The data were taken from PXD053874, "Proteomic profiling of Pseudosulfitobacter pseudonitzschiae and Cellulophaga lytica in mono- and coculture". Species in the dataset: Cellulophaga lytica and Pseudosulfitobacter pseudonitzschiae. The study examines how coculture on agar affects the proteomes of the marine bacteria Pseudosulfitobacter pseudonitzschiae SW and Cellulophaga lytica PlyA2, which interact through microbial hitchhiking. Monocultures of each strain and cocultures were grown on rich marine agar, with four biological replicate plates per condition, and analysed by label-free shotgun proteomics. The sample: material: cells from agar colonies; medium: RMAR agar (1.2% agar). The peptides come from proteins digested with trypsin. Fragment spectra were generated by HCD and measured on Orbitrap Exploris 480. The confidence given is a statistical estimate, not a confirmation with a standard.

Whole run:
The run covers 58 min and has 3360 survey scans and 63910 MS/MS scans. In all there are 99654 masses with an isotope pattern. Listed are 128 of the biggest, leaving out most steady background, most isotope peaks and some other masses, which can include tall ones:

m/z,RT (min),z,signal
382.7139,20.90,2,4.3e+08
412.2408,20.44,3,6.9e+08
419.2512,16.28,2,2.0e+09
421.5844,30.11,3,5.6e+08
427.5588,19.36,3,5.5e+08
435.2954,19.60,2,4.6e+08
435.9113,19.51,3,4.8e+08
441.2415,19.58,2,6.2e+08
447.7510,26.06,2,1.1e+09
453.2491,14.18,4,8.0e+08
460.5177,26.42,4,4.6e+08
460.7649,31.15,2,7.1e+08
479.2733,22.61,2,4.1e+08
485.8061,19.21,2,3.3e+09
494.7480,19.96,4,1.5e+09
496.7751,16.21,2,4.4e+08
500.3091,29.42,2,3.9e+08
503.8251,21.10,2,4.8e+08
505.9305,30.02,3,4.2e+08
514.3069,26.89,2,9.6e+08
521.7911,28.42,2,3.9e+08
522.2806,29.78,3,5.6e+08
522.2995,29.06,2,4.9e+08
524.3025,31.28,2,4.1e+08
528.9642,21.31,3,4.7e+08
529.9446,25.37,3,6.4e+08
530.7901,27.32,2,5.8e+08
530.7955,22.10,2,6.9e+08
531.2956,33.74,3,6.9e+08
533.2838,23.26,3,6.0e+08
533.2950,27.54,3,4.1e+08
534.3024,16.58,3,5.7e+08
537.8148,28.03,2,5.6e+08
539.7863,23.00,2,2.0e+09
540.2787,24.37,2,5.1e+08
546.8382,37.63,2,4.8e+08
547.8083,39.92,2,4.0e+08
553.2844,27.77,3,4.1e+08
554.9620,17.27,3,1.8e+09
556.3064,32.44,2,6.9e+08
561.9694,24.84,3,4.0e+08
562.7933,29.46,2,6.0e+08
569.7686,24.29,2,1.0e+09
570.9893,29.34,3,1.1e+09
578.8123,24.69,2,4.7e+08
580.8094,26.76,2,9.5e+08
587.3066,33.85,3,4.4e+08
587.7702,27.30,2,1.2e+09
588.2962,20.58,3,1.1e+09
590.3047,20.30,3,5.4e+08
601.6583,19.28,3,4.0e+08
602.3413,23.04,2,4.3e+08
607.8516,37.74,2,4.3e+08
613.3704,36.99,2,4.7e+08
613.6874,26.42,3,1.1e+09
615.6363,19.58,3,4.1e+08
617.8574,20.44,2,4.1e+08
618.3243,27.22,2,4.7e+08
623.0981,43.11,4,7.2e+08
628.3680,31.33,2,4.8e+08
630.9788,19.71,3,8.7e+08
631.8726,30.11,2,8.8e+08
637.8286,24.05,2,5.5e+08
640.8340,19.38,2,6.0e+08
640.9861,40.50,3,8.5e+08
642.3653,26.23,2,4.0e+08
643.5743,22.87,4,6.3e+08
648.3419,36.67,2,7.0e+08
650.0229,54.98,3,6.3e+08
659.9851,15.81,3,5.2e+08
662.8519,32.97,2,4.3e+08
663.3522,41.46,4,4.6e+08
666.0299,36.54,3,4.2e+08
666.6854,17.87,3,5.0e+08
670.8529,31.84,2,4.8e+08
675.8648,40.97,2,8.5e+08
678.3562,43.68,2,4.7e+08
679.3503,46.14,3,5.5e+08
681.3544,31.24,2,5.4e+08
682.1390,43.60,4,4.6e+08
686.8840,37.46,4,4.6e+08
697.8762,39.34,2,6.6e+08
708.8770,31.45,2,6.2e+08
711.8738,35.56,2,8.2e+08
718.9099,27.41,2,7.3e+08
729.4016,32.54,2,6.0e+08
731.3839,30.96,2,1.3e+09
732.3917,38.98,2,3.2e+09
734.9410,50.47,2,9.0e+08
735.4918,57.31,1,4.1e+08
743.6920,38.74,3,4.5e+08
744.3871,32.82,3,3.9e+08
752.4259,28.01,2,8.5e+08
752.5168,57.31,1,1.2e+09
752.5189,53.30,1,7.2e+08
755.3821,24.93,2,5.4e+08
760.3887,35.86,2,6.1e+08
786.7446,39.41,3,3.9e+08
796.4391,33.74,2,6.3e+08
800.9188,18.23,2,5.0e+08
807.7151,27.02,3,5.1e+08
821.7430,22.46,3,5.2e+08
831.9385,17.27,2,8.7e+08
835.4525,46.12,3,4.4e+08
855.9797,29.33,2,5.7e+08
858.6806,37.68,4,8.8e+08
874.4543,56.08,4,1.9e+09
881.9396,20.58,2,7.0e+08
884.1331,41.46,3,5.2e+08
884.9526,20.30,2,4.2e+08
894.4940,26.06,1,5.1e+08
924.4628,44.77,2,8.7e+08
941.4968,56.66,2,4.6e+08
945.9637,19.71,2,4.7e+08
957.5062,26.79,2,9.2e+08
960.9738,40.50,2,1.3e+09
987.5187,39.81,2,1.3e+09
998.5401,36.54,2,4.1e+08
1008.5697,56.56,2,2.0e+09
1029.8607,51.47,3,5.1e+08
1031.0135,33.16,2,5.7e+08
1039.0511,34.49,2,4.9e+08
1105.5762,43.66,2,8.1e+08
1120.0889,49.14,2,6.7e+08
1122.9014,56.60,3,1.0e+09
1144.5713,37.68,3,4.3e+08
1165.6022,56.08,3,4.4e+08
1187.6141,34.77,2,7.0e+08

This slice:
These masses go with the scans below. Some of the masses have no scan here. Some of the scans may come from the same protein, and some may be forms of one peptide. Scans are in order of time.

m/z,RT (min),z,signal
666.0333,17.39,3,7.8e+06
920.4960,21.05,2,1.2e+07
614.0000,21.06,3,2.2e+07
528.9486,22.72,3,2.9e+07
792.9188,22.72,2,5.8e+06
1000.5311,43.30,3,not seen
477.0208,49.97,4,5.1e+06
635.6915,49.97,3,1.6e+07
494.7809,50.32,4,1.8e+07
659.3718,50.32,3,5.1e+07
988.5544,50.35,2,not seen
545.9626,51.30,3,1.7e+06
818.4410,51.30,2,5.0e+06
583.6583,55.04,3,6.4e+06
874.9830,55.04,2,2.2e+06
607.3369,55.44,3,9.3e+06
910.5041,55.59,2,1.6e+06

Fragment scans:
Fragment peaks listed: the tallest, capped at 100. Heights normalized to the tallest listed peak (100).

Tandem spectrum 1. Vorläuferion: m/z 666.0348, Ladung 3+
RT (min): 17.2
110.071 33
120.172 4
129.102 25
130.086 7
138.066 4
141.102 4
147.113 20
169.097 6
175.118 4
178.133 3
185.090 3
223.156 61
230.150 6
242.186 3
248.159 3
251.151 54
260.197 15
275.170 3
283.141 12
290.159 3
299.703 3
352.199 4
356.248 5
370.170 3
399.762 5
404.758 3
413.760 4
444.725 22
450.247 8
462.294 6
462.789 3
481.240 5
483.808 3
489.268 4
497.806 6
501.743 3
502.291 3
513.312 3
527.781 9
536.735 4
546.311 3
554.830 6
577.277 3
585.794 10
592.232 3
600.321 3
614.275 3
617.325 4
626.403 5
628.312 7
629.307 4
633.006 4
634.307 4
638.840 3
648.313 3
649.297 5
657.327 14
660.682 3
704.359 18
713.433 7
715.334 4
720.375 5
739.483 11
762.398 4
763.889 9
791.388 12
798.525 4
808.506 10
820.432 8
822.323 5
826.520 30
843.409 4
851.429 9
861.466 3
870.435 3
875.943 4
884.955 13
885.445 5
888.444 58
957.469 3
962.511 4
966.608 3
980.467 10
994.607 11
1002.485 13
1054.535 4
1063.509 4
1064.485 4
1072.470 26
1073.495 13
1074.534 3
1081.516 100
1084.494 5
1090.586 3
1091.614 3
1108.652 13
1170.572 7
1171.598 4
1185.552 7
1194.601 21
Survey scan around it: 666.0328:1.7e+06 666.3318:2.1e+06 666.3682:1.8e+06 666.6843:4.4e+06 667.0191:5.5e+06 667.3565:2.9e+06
Best match: RKVEILSPANPSSDNLQK (prob. 99%)
Protein: ATPase AAA-2 domain protein (Celly_2413, F0RHG4)
Identified fragments: y1-H2O (129.102); y1-NH3 (130.086); y1 (147.113); b4-H2O 2+ (248.159); y2 (275.170); internal-PAN (283.141); internal-SPAN (370.170); b7-H2O 2+ (404.758); b7 2+ (413.760); y8 2+ (444.725); b8 2+ (462.294); b9 2+ (497.806); y9 2+ (501.743); y4 (502.291); b4 (513.312); b10-NH3 2+ (546.311); b10 2+ (554.830); y11-NH3 2+ (577.277); y11 2+ (585.794); internal-PSSDNL (614.275); y5 (617.325); b5 (626.403); y12 2+ (629.307); y6 (704.359); b6 (739.483); y7 (791.388); a7 (798.525); b7-H2O (808.506); b7 (826.520); b16 2+ (861.466); y8-H2O (870.435); y8 (888.444); a9 (966.608); b9 (994.607); y9 (1002.485); b10-NH3 (1091.614); b10 (1108.652); y11 (1170.572)
Likely co-fragmented peptide: HITEFSQNDIK, 2+, precursor 666.33. Ions: b2 (251.151); y2 (260.197); b3 (352.199); b4 (481.240); y4 (489.268); b5 (628.312); y7 (851.429); y8 (980.467); b9 (1072.470); y9 (1081.516); b10 (1185.552); y10 (1194.601)

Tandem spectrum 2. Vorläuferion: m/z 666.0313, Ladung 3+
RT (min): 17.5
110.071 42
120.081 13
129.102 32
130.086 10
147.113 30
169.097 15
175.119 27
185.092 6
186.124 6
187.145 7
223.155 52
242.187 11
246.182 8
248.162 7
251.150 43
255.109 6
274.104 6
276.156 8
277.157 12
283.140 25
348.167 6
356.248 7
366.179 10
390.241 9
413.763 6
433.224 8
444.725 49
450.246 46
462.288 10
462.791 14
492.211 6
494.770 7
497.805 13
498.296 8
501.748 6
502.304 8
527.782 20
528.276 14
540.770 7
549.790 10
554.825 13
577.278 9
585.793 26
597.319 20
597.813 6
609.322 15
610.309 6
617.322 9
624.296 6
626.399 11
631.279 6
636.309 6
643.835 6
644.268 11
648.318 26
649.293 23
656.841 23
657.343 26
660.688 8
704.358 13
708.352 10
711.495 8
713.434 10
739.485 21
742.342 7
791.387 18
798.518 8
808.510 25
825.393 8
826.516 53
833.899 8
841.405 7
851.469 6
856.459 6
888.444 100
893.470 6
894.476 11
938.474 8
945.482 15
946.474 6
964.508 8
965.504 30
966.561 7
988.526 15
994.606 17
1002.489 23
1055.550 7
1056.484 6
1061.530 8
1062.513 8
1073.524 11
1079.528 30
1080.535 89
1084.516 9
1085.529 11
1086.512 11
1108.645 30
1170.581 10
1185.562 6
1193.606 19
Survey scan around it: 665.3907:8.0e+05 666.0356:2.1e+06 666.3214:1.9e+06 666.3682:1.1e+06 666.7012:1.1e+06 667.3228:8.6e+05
The same precursor as scan 1 and at about the same time. The peaks in common include scan 1's y6, y7, y8, y8 2+, y9, y9 2+, y11 and y11 2+.
Best match: RKVEILSPANPSSDNLQK (prob. 99%)
Protein: ATPase AAA-2 domain protein (Celly_2413, F0RHG4)
Identified fragments: y1-H2O (129.102); y1-NH3 (130.086); y1 (147.113); internal-PAN (283.140); b7 2+ (413.763); y8 2+ (444.725); b8 2+ (462.288); b9 2+ (497.805); y9 2+ (501.748); y4 (502.304); b10 2+ (554.825); y11-NH3 2+ (577.278); y11 2+ (585.793); y5 (617.322); b5 (626.399); y6 (704.358); b6 (739.485); y7 (791.387); a7 (798.518); b7-H2O (808.510); b7 (826.516); y8 (888.444); b9 (994.606); y9 (1002.489); y10 (1073.524); b10 (1108.645); y11 (1170.581)

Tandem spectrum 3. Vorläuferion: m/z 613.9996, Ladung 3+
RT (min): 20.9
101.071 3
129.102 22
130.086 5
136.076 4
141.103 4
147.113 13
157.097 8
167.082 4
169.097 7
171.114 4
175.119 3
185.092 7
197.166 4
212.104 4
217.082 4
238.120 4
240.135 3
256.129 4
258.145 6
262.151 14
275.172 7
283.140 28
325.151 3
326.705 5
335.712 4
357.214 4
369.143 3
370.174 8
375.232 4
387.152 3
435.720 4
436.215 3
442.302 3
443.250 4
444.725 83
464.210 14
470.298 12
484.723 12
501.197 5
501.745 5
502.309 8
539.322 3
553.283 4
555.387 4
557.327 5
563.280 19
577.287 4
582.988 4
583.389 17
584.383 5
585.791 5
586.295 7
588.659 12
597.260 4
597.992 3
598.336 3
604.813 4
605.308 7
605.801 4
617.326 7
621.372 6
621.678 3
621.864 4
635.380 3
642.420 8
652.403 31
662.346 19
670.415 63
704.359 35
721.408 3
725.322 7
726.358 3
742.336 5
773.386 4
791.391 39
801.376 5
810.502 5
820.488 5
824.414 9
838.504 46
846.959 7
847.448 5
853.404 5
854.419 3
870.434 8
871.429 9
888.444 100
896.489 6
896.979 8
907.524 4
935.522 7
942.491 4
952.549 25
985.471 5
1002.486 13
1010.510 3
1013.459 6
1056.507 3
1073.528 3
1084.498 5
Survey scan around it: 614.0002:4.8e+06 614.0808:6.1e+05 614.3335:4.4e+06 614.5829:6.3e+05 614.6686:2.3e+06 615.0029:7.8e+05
Compared with scan 2, this peptide measures about 156.10 Da lighter. Recurring here: scan 2's y6, y7, y8, y8 2+, y9, y9 2+, y10 and y11 2+. Moved by the same mass, divided by the ion's charge: scan 2's b5 to 470.298 (b4 here), b7 to 670.415 (b6 here), b7 2+ to 335.712 (b6 2+ here), b9 to 838.504 (b8 here), b10 to 952.549 (b9 here).
Best match: KVEILSPANPSSDNLQK (prob. 99%)
Protein: ATPase AAA-2 domain protein (Celly_2413, F0RHG4)
Identified fragments: immonium Q (101.071); y1-H2O (129.102); y1-NH3 (130.086); internal-PA-CO (141.103); y1 (147.113); internal-SP-CO (157.097); internal-SP-H2O (167.082); internal-PA (169.097); internal-SP (185.092); internal-NP (212.104); internal-SPA-H2O (238.120); internal-SPA (256.129); y2-NH3 (258.145); y2 (275.172); internal-PAN (283.140); b6-H2O 2+ (326.705); b6 2+ (335.712); b3 (357.214); internal-SPAN (370.174); b7-H2O 2+ (375.232); internal-PSSD (387.152); y8-H2O 2+ (435.720); y8-NH3 2+ (436.215); a4 (442.302); internal-EILS (443.250); y8 2+ (444.725); b4 (470.298); internal-PSSDN (501.197); y9 2+ (501.745); y11 2+ (585.791); y11 2+ isotope (586.295); y5 (617.326); a6 (642.420); b6-H2O (652.403); b6 (670.415); y6 (704.359); y7-H2O (773.386); y7 (791.391); b8-H2O (820.488); b8 (838.504); b16 2+ (847.448); y8-H2O (870.434); y8 (888.444); b9-NH3 (935.522); b9 (952.549); y9 (1002.486); y10-NH3 (1056.507); y10 (1073.528)

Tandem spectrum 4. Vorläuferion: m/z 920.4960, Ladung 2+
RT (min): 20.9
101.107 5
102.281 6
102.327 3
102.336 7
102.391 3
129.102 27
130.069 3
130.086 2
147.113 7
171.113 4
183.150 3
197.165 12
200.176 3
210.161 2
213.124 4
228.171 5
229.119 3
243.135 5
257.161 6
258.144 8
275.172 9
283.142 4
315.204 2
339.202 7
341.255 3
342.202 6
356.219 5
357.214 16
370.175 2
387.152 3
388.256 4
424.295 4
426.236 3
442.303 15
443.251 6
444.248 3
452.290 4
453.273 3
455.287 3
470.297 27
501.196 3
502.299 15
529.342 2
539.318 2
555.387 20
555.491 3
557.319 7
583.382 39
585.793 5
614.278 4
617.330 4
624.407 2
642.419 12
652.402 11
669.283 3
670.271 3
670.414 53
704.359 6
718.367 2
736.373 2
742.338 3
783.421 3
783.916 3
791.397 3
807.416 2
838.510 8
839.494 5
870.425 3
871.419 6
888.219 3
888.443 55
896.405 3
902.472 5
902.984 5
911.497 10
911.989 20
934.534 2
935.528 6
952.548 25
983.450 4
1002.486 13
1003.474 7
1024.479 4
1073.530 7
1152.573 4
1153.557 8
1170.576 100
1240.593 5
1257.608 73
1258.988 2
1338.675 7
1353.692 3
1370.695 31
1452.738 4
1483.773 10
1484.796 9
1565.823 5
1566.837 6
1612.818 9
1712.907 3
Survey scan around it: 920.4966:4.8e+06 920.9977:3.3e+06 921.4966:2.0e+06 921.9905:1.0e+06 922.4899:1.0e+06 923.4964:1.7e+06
The same neutral mass as scan 3, in a different charge state and at about the same time. The peaks in common include that scan's y2, y5, y6, y7, y8, y9, y10 and y11 2+.
Best match: KVEILSPANPSSDNLQK (prob. 99%)
Protein: ATPase AAA-2 domain protein (Celly_2413, F0RHG4)
Identified fragments: a1 (101.107); y1-H2O (129.102); y1-NH3 (130.086); y1 (147.113); a2 (200.176); b2-H2O (210.161); b2 (228.171); internal-VE (229.119); internal-EI (243.135); y2-H2O (257.161); y2-NH3 (258.144); y2 (275.172); internal-PAN (283.142); b3-H2O (339.202); internal-VEI (342.202); internal-EIL (356.219); b3 (357.214); internal-SPAN (370.175); internal-PSSD (387.152); y3 (388.256); a4 (442.303); internal-EILS (443.251); b4-H2O (452.290); b4-NH3 (453.273); internal-VEIL (455.287); b4 (470.297); internal-PSSDN (501.196); y4 (502.299); a5 (555.387); b5 (583.382); y11 2+ (585.793); internal-PSSDNL (614.278); y5 (617.330); a6 (642.419); b6-H2O (652.402); b6 (670.414); y6 (704.359); b15 2+ (783.421); b15 2+ isotope (783.916); y7 (791.397); b8 (838.510); y8-H2O (870.425); y8-NH3 (871.419); y8 (888.443); prec-H2O 2+ (911.497); prec-NH3 2+ (911.989); b9-H2O (934.534); b9-NH3 (935.528); b9 (952.548); y9 (1002.486); y10 (1073.530); y11-H2O (1152.573); y11-NH3 (1153.557); y11 (1170.576); y12-NH3 (1240.593); y12 (1257.608); y13 (1370.695); b14 (1452.738); y14 (1483.773); b15 (1565.823); b15 isotope (1566.837); y15 (1612.818)

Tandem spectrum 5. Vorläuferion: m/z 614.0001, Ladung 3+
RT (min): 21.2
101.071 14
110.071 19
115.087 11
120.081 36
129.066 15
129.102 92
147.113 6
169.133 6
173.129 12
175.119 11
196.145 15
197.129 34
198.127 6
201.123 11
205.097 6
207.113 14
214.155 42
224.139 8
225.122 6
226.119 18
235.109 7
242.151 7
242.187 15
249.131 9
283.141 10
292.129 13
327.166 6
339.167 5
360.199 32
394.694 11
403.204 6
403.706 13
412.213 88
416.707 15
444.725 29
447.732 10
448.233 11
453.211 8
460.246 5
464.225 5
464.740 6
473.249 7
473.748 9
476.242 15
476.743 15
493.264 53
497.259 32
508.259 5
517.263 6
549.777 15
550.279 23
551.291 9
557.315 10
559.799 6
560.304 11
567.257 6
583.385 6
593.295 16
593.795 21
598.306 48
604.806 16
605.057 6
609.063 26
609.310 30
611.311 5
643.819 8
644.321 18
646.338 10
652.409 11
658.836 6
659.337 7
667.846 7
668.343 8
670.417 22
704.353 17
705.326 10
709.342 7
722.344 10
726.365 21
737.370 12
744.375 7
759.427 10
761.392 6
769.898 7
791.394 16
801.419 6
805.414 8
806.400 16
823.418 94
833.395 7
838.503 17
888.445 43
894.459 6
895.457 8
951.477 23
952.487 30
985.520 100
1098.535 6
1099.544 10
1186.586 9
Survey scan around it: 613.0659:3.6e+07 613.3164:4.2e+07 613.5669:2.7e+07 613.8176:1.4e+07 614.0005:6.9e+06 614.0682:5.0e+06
The same neutral mass as scan 4, in a different charge state and at about the same time. Shared peaks include scan 4's b5, b6, b8, y1, y6, y7 and y8.
Best match: KVEILSPANPSSDNLQK (prob. 90%)
Protein: ATPase AAA-2 domain protein (Celly_2413, F0RHG4)
Identified fragments: immonium Q (101.071); y1-H2O (129.102); y1 (147.113); y8 2+ (444.725); b11-NH3 2+ (560.304); b5 (583.385); b6-H2O (652.409); b6 (670.417); y6 (704.353); y7 (791.394); b8 (838.503); y8 (888.445)
Likely co-fragmented peptide: QINDNHKLSLTSFGAPQTHGQR, 4+, precursor 613.07. Ions: y1 (175.119); b2 (242.151); y3 (360.199); y4 (497.259); y5 (598.306); y6 (726.365); y7 (823.418); y8 (894.459); y9 (951.477)

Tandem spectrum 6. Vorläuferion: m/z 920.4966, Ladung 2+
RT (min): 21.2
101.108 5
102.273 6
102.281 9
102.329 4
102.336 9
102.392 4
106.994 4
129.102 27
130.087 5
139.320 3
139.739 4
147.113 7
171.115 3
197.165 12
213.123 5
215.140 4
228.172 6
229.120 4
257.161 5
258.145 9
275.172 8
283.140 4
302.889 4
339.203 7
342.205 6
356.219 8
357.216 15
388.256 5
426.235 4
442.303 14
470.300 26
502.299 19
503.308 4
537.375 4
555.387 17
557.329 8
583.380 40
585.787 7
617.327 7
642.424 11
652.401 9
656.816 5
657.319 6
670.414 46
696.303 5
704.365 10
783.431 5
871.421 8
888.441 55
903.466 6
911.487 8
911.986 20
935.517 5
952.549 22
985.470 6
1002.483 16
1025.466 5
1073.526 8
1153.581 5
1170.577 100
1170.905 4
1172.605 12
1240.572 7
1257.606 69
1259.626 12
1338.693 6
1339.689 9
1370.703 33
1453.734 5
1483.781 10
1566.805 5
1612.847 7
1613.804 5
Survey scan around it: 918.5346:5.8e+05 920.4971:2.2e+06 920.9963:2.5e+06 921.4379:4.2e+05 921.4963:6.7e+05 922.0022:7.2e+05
The same neutral mass as scan 5, in a different charge state and at about the same time. Recurring here: scan 5's b5, b6, y1, y6 and y8.
Best match: KVEILSPANPSSDNLQK (prob. 99%)
Protein: ATPase AAA-2 domain protein (Celly_2413, F0RHG4)
Identified fragments: a1 (101.108); y1-H2O (129.102); y1-NH3 (130.087); y1 (147.113); b2 (228.172); internal-VE (229.120); y2-H2O (257.161); y2-NH3 (258.145); y2 (275.172); internal-PAN (283.140); b3-H2O (339.203); internal-VEI (342.205); internal-EIL (356.219); b3 (357.216); y3 (388.256); a4 (442.303); b4 (470.300); y4 (502.299); a5 (555.387); b5 (583.380); y11 2+ (585.787); y5 (617.327); a6 (642.424); b6-H2O (652.401); b6 (670.414); y6 (704.365); y8-NH3 (871.421); y8 (888.441); prec-H2O 2+ (911.487); prec-NH3 2+ (911.986); b9-NH3 (935.517); b9 (952.549); y9-NH3 (985.470); y9 (1002.483); y10 (1073.526); y11 (1170.577); y12-NH3 (1240.572); y12 (1257.606); b13 (1338.693); b13 isotope (1339.689); y13 (1370.703); y14 (1483.781); y15 (1612.847)

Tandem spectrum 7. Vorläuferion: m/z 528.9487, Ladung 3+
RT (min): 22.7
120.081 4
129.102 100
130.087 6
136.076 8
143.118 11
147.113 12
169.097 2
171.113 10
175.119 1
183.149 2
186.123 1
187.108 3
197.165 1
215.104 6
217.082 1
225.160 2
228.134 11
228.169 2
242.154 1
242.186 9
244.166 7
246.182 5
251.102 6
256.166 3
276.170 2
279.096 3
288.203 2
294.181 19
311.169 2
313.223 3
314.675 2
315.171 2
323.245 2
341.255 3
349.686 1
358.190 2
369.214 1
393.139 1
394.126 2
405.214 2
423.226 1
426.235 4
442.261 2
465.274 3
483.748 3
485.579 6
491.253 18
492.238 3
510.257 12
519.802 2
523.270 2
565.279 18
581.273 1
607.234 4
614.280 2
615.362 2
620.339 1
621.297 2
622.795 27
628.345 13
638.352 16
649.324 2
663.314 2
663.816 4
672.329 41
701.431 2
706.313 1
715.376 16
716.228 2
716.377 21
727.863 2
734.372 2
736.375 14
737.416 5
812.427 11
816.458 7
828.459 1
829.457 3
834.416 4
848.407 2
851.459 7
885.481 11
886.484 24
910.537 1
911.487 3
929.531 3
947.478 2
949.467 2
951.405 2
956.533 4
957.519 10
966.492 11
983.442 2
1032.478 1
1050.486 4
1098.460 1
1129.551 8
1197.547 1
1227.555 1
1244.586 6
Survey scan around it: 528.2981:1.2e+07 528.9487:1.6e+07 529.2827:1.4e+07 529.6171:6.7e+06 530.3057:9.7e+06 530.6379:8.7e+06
Best match: LKVDYDNVKSEFK (prob. 99%)
Protein: ATPase AAA-2 domain protein (Celly_2413, F0RHG4)
Identified fragments: immonium F (120.081); y1-H2O (129.102); y1-NH3 (130.087); immonium Y (136.076); y1 (147.113); internal-VD-CO (187.108); internal-VD (215.104); internal-SE (217.082); b2-NH3 (225.160); internal-KV (228.169); b2 (242.186); internal-DY-CO (251.102); y2-H2O (276.170); internal-DY (279.096); y2 (294.181); y5-NH3 2+ (311.169); b3-H2O (323.245); b3 (341.255); y6 2+ (369.214); internal-YDN (393.139); internal-DYD (394.126); y3-H2O (405.214); y3 (423.226); y7 2+ (426.235); y8 2+ (483.748); y12 3+ (491.253); y4 (510.257); prec-NH3 3+ (523.270); y9 2+ (565.279); y10-NH3 2+ (614.280); y5-H2O (620.339); y10 2+ (622.795); y5 (638.352); y11-NH3 2+ (663.816); y11 2+ (672.329); y12-NH3 2+ (727.863); b6 (734.372); y12 2+ (736.375); y6 (737.416); b7 (848.407); y7 (851.459); b8 (947.478); y8-NH3 (949.467); y8 (966.492); y9 (1129.551); y10-NH3 (1227.555); y10 (1244.586)
Likely co-fragmented peptide: VAGLSPNELR, 2+, precursor 528.30. Ions: b2 (171.113); y1 (175.119); b3 (228.134); y2 (288.203); y5 (628.345); y6 (715.376); y7 (828.459); y8 (885.481)

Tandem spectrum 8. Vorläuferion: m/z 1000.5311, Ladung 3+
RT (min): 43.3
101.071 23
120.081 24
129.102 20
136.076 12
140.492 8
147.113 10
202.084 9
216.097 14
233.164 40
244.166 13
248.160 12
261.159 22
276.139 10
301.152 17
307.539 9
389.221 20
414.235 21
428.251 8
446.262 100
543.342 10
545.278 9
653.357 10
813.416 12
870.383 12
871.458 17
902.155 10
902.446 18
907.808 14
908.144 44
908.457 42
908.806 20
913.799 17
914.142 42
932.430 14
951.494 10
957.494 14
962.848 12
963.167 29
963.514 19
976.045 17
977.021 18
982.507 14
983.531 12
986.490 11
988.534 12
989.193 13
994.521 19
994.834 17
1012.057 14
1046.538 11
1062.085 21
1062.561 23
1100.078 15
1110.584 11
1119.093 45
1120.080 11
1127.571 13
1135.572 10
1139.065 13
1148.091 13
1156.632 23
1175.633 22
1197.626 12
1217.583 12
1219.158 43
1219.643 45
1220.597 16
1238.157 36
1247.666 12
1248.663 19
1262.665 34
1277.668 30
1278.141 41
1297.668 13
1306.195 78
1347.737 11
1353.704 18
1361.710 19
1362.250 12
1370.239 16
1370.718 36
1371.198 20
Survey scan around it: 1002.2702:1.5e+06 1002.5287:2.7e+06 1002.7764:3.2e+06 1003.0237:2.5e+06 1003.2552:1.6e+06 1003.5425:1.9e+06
Best match: LFQSSSINTAHLLLC[+71.0371]ILRNENDPTTK (prob. 90%)
Protein: ATPase AAA-2 domain protein (Celly_2413, F0RHG4)
Identified fragments: immonium Q (101.071); immonium F (120.081); y1-H2O (129.102); y1 (147.113); a2 (233.164); y2 (248.160); b2 (261.159); b3 (389.221); y4-H2O (428.251); y4 (446.262); b5-H2O (545.278); b17 2+ (963.514); y16 2+ (976.045); prec-H2O 3+ (994.521); prec-NH3 3+ (994.834); y18 2+ (1062.085); y19-NH3 2+ (1110.584); y19 2+ (1119.093); y20 2+ (1175.633); y21 2+ (1219.158); y22 2+ (1262.665); b22 2+ (1277.668); y23-NH3 2+ (1297.668); y23 2+ (1306.195); y24-NH3 2+ (1361.710)

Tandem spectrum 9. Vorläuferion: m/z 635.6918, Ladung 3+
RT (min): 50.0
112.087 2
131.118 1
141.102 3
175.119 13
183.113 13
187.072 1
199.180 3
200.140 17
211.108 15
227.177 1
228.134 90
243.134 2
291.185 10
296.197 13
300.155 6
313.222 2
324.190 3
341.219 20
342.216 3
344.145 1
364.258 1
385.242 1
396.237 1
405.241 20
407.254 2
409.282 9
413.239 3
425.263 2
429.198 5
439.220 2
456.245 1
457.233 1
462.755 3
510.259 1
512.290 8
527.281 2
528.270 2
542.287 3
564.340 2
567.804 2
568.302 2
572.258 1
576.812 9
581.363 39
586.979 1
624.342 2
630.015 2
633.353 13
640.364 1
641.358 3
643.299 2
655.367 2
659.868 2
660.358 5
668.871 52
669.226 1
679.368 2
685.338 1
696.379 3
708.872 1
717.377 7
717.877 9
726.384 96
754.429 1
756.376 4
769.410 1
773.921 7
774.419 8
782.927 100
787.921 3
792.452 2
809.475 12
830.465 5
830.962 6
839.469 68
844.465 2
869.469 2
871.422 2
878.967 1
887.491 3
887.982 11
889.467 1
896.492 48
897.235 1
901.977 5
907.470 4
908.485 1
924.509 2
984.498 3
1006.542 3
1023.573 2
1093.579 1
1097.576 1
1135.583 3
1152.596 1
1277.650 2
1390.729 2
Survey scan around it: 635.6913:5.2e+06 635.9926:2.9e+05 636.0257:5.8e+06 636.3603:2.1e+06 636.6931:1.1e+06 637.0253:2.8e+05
Best match: INILDALEVDLDHLRR (prob. 99%)
Protein: ATPase AAA-2 domain protein (Celly_2413, F0RHG4)
Identified fragments: immonium R-NH3 (112.087); y1 (175.119); internal-DA (187.072); internal-IL-CO (199.180); a2 (200.140); b2-NH3 (211.108); internal-IL (227.177); b2 (228.134); internal-LE (243.134); y4 2+ (291.185); internal-LDA (300.155); a3 (313.222); b3-NH3 (324.190); b3 (341.219); internal-EVD (344.145); y6-H2O 2+ (396.237); y6 2+ (405.241); internal-HLR (407.254); internal-ILDA (413.239); internal-DALE (429.198); internal-NILD (456.245); internal-LEVD (457.233); y7 2+ (462.755); y8 2+ (512.290); y4-NH3 (564.340); y9-H2O 2+ (567.804); y9-NH3 2+ (568.302); y9 2+ (576.812); y4 (581.363); y10-H2O 2+ (624.342); prec-NH3 3+ (630.015); y10 2+ (633.353); b6 (640.364); y11-H2O 2+ (659.868); y11-NH3 2+ (660.358); y11 2+ (668.871); y5-NH3 (679.368); y12-H2O 2+ (717.377); y12-NH3 2+ (717.877); y12 2+ (726.384); y13-H2O 2+ (773.921); y13-NH3 2+ (774.419); y13 2+ (782.927); b14 2+ (787.921); y6-NH3 (792.452); y6 (809.475); y14-H2O 2+ (830.465); y14-NH3 2+ (830.962); y14 2+ (839.469); y15-H2O 2+ (887.491); y15-NH3 2+ (887.982); y15 2+ (896.492); y7-NH3 (907.470); y7 (924.509); y8-NH3 (1006.542); y8 (1023.573); y9-NH3 (1135.583)

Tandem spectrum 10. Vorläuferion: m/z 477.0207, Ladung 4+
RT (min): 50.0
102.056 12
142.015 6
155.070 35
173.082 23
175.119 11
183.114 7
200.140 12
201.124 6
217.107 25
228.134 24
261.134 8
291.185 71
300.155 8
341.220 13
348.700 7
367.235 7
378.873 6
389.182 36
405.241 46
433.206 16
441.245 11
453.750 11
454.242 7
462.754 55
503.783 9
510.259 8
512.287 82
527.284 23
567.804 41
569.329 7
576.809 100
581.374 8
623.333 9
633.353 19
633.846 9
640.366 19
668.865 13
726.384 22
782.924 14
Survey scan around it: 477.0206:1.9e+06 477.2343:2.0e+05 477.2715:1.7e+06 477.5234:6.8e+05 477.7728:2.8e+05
Same neutral mass as scan 9, at another charge and at about the same time. The peaks in common include that scan's y6 2+, y7 2+, y8 2+, y9 2+, y10 2+, y11 2+, y12 2+ and y13 2+.
Best match: INILDALEVDLDHLRR (prob. 99%)
Protein: ATPase AAA-2 domain protein (Celly_2413, F0RHG4)
Identified fragments: immonium E (102.056); y1 (175.119); a2 (200.140); b2 (228.134); y4 2+ (291.185); internal-LDA (300.155); b3 (341.220); y5 2+ (348.700); y6 2+ (405.241); y7-H2O 2+ (453.750); y7-NH3 2+ (454.242); y7 2+ (462.754); y8 2+ (512.287); y9-H2O 2+ (567.804); b5 (569.329); y9 2+ (576.809); b6-NH3 (623.333); y10 2+ (633.353); b6 (640.366); y11 2+ (668.865); y12 2+ (726.384); y13 2+ (782.924)

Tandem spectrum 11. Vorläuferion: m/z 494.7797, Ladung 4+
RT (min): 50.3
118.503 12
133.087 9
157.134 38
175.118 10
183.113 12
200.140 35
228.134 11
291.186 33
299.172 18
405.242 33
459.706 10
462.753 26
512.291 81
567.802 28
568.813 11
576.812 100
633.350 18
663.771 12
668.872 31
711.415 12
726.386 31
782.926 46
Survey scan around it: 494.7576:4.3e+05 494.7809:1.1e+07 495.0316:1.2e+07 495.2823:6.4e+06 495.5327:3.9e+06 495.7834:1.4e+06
Compared with scan 10, the neutral mass is about 71.04 Da heavier. Recurring here: that scan's y6 2+, y7 2+, y8 2+, y9 2+, y10 2+, y11 2+, y12 2+ and y13 2+. Moved by the same mass: scan 10's b2 to 299.172 (b3 here).
Best match: AINILDALEVDLDHLRR (prob. 99%)
Protein: ATPase AAA-2 domain protein (Celly_2413, F0RHG4)
Identified fragments: a2 (157.134); y1 (175.118); internal-IN-CO (200.140); internal-IN (228.134); y4 2+ (291.186); b3 (299.172); y6 2+ (405.242); y7 2+ (462.753); y8 2+ (512.291); y9-H2O 2+ (567.802); y9 2+ (576.812); y10 2+ (633.350); y11 2+ (668.872); y12 2+ (726.386); y13 2+ (782.926)

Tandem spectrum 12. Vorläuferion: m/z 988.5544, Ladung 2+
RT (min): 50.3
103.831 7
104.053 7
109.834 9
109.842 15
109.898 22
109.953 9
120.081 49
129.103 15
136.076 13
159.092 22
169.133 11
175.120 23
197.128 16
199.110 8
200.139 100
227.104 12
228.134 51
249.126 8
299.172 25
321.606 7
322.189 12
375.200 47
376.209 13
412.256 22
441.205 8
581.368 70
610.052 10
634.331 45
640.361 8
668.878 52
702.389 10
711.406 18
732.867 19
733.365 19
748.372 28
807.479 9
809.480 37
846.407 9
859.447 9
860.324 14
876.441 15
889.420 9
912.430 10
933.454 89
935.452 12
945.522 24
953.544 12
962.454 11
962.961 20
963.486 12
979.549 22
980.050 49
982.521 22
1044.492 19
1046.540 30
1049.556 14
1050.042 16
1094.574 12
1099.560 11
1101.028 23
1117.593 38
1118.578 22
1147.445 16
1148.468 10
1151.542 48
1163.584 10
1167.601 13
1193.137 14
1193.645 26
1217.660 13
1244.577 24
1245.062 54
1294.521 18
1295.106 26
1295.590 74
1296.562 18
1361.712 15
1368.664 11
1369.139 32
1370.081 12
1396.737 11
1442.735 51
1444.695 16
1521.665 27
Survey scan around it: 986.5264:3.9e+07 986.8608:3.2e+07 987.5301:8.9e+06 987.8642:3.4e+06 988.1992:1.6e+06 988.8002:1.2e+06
Same neutral mass as scan 11, at another charge and at about the same time. Recurring here: that scan's b3, y1 and y11 2+.
Best match: AINILDALEVDLDHLRR (prob. 99%)
Protein: ATPase AAA-2 domain protein (Celly_2413, F0RHG4)
Identified fragments: y1 (175.120); b3 (299.172); b4 (412.256); y4 (581.368); b6 (640.361); y11 2+ (668.878); b7 (711.406); y6 (809.480); b9 (953.544); prec-H2O 2+ (979.549); prec-NH3 2+ (980.050)

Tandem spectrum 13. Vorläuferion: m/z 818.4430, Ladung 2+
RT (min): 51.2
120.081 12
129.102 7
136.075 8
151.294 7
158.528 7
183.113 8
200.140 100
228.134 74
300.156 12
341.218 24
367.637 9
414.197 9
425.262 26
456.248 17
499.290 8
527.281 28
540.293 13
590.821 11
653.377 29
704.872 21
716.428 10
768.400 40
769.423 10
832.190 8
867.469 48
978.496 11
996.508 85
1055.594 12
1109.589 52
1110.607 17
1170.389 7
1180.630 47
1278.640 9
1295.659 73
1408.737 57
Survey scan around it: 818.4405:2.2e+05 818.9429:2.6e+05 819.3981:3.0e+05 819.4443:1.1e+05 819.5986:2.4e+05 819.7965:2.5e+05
Best match: NILDALEVDLDHLR (prob. 99%)
Protein: ATPase AAA-2 domain protein (Celly_2413, F0RHG4)
Identified fragments: a2 (200.140); b2 (228.134); internal-LDA (300.156); b3 (341.218); y3 (425.262); b4 (456.248); a5 (499.290); b5 (527.281); y4 (540.293); y10 2+ (590.821); y5 (653.377); y12 2+ (704.872); y6 (768.400); b7 (769.423); y7 (867.469); y8-H2O (978.496); y8 (996.508); y9 (1109.589); y10 (1180.630); y11-NH3 (1278.640); y11 (1295.659); y12 (1408.737)

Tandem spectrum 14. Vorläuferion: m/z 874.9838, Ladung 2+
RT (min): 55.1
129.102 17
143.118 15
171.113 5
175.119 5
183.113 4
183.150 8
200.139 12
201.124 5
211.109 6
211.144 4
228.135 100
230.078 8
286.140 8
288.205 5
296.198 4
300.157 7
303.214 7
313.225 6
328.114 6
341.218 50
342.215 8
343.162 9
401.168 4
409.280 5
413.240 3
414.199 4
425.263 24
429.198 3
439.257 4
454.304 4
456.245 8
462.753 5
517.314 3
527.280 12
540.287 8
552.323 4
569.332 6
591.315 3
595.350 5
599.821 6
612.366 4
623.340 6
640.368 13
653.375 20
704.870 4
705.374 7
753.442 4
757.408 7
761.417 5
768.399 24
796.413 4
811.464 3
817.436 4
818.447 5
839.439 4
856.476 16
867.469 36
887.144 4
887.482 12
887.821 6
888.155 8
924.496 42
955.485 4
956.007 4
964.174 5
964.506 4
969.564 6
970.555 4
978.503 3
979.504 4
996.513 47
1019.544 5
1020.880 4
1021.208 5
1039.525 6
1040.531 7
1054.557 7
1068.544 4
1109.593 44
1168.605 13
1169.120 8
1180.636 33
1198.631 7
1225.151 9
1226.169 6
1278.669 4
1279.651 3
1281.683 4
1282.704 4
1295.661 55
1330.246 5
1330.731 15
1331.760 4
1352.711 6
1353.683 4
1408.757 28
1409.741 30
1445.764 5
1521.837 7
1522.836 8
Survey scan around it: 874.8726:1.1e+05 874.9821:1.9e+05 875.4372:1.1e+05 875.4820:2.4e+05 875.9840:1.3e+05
Relative to scan 13, this peptide measures about 113.08 Da heavier. Shared peaks include scan 13's y6, y7, y8, y9, y10, y11, y12 and y12 2+. Shifted by that mass: that scan's b2 to 341.218 (b3 here), b3 to 454.304 (b4 here), b4 to 569.332 (b5 here), b5 to 640.368 (b6 here).
Best match: INILDALEVDLDHLR (prob. 99%)
Protein: ATPase AAA-2 domain protein (Celly_2413, F0RHG4)
Identified fragments: y1 (175.119); a2 (200.139); b2-NH3 (211.109); b2 (228.135); y2 (288.205); internal-LDA (300.157); a3 (313.225); b3 (341.218); internal-ILDA (413.240); y3 (425.263); internal-DALE (429.198); b4 (454.304); internal-NILD (456.245); y4 (540.287); b5 (569.332); b6-NH3 (623.340); b6 (640.368); y5 (653.375); y12 2+ (704.870); y12 2+ isotope (705.374); b7 (753.442); y13 2+ (761.417); y6 (768.399); y14 2+ (818.447); y7 (867.469); y8-H2O (978.503); y8-H2O isotope (979.504); y8 (996.513); y9 (1109.593); y10 (1180.636); y11 (1295.661); y12 (1408.757); y13 (1521.837); y13 isotope (1522.836)

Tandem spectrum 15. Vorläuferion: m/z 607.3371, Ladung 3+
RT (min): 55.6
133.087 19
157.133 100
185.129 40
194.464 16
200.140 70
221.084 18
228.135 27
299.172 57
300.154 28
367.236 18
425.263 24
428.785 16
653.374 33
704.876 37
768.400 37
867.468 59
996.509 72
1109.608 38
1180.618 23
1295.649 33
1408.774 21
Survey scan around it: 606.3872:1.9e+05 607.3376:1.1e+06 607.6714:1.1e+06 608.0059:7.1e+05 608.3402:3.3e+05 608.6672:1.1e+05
Compared with scan 14, this peptide measures about 71.04 Da heavier. The peaks in common include that scan's y3, y5, y6, y7, y8, y9, y11 and y12 2+. Moved by the same mass: scan 14's b2 to 299.172 (b3 here).
Best match: AINILDALEVDLDHLR (prob. 99%)
Protein: ATPase AAA-2 domain protein (Celly_2413, F0RHG4)
Identified fragments: a2 (157.133); b2 (185.129); internal-IN-CO (200.140); internal-IN (228.135); b3 (299.172); internal-LDA (300.154); y3 (425.263); y5 (653.374); y12 2+ (704.876); y6 (768.400); y7 (867.468); y8 (996.509); y9 (1109.608); y11 (1295.649)

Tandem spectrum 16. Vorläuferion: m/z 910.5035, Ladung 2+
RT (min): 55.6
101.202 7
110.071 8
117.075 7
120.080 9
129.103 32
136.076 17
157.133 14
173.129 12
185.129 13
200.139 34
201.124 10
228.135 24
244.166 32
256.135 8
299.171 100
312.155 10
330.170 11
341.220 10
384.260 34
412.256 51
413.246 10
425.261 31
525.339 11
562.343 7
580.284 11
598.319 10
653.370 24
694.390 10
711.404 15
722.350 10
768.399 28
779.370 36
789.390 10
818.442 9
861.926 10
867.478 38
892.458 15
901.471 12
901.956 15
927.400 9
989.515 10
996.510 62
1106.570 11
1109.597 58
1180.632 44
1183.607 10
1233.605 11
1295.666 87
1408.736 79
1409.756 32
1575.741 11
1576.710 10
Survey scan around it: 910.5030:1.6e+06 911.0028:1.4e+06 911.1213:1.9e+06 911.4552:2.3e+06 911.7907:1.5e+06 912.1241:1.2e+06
Same neutral mass as scan 15, in a different charge state and at about the same time. Shared peaks include that scan's b3, y3, y5, y6, y7, y8, y9 and y11.
Best match: AINILDALEVDLDHLR (prob. 99%)
Protein: ATPase AAA-2 domain protein (Celly_2413, F0RHG4)
Identified fragments: immonium H (110.071); a2 (157.133); b2 (185.129); internal-IN-CO (200.139); internal-IN (228.135); b3 (299.171); internal-INI (341.220); a4 (384.260); b4 (412.256); y3 (425.261); b5 (525.339); y5 (653.370); b7 (711.404); y6 (768.399); y14 2+ (818.442); y7 (867.478); y8 (996.510); y9 (1109.597); y10 (1180.632); y11 (1295.666); y12 (1408.736)

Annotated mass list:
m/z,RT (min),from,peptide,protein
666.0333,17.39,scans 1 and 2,RKVEILSPANPSSDNLQK,ATPase AAA-2 domain protein (F0RHG4)
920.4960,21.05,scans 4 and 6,KVEILSPANPSSDNLQK,ATPase AAA-2 domain protein (F0RHG4)
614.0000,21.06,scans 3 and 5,KVEILSPANPSSDNLQK,ATPase AAA-2 domain protein (F0RHG4)
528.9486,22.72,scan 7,LKVDYDNVKSEFK,ATPase AAA-2 domain protein (F0RHG4)
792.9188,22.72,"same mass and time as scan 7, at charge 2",LKVDYDNVKSEFK,ATPase AAA-2 domain protein (F0RHG4)
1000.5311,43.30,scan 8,LFQSSSINTAHLLLC[+71.0371]ILRNENDPTTK,ATPase AAA-2 domain protein (F0RHG4)
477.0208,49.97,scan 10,INILDALEVDLDHLRR,ATPase AAA-2 domain protein (F0RHG4)
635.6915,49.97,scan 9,INILDALEVDLDHLRR,ATPase AAA-2 domain protein (F0RHG4)
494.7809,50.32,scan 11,AINILDALEVDLDHLRR,ATPase AAA-2 domain protein (F0RHG4)
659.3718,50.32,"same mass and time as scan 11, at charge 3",AINILDALEVDLDHLRR,ATPase AAA-2 domain protein (F0RHG4)
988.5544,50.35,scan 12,AINILDALEVDLDHLRR,ATPase AAA-2 domain protein (F0RHG4)
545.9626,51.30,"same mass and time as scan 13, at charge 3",NILDALEVDLDHLR,ATPase AAA-2 domain protein (F0RHG4)
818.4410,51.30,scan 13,NILDALEVDLDHLR,ATPase AAA-2 domain protein (F0RHG4)
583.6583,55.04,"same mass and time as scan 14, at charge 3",INILDALEVDLDHLR,ATPase AAA-2 domain protein (F0RHG4)
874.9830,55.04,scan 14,INILDALEVDLDHLR,ATPase AAA-2 domain protein (F0RHG4)
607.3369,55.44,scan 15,AINILDALEVDLDHLR,ATPase AAA-2 domain protein (F0RHG4)
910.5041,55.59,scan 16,AINILDALEVDLDHLR,ATPase AAA-2 domain protein (F0RHG4)

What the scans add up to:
- Scans 1, 2, 3, 4, 5, 6, 7, 8, 9, 10, 11, 12, 13, 14, 15 and 16: 9 peptides of ATPase AAA-2 domain protein (Celly_2413, F0RHG4). These scans cover residues 45-78, 102-127 and 132-144 of its 850 residues.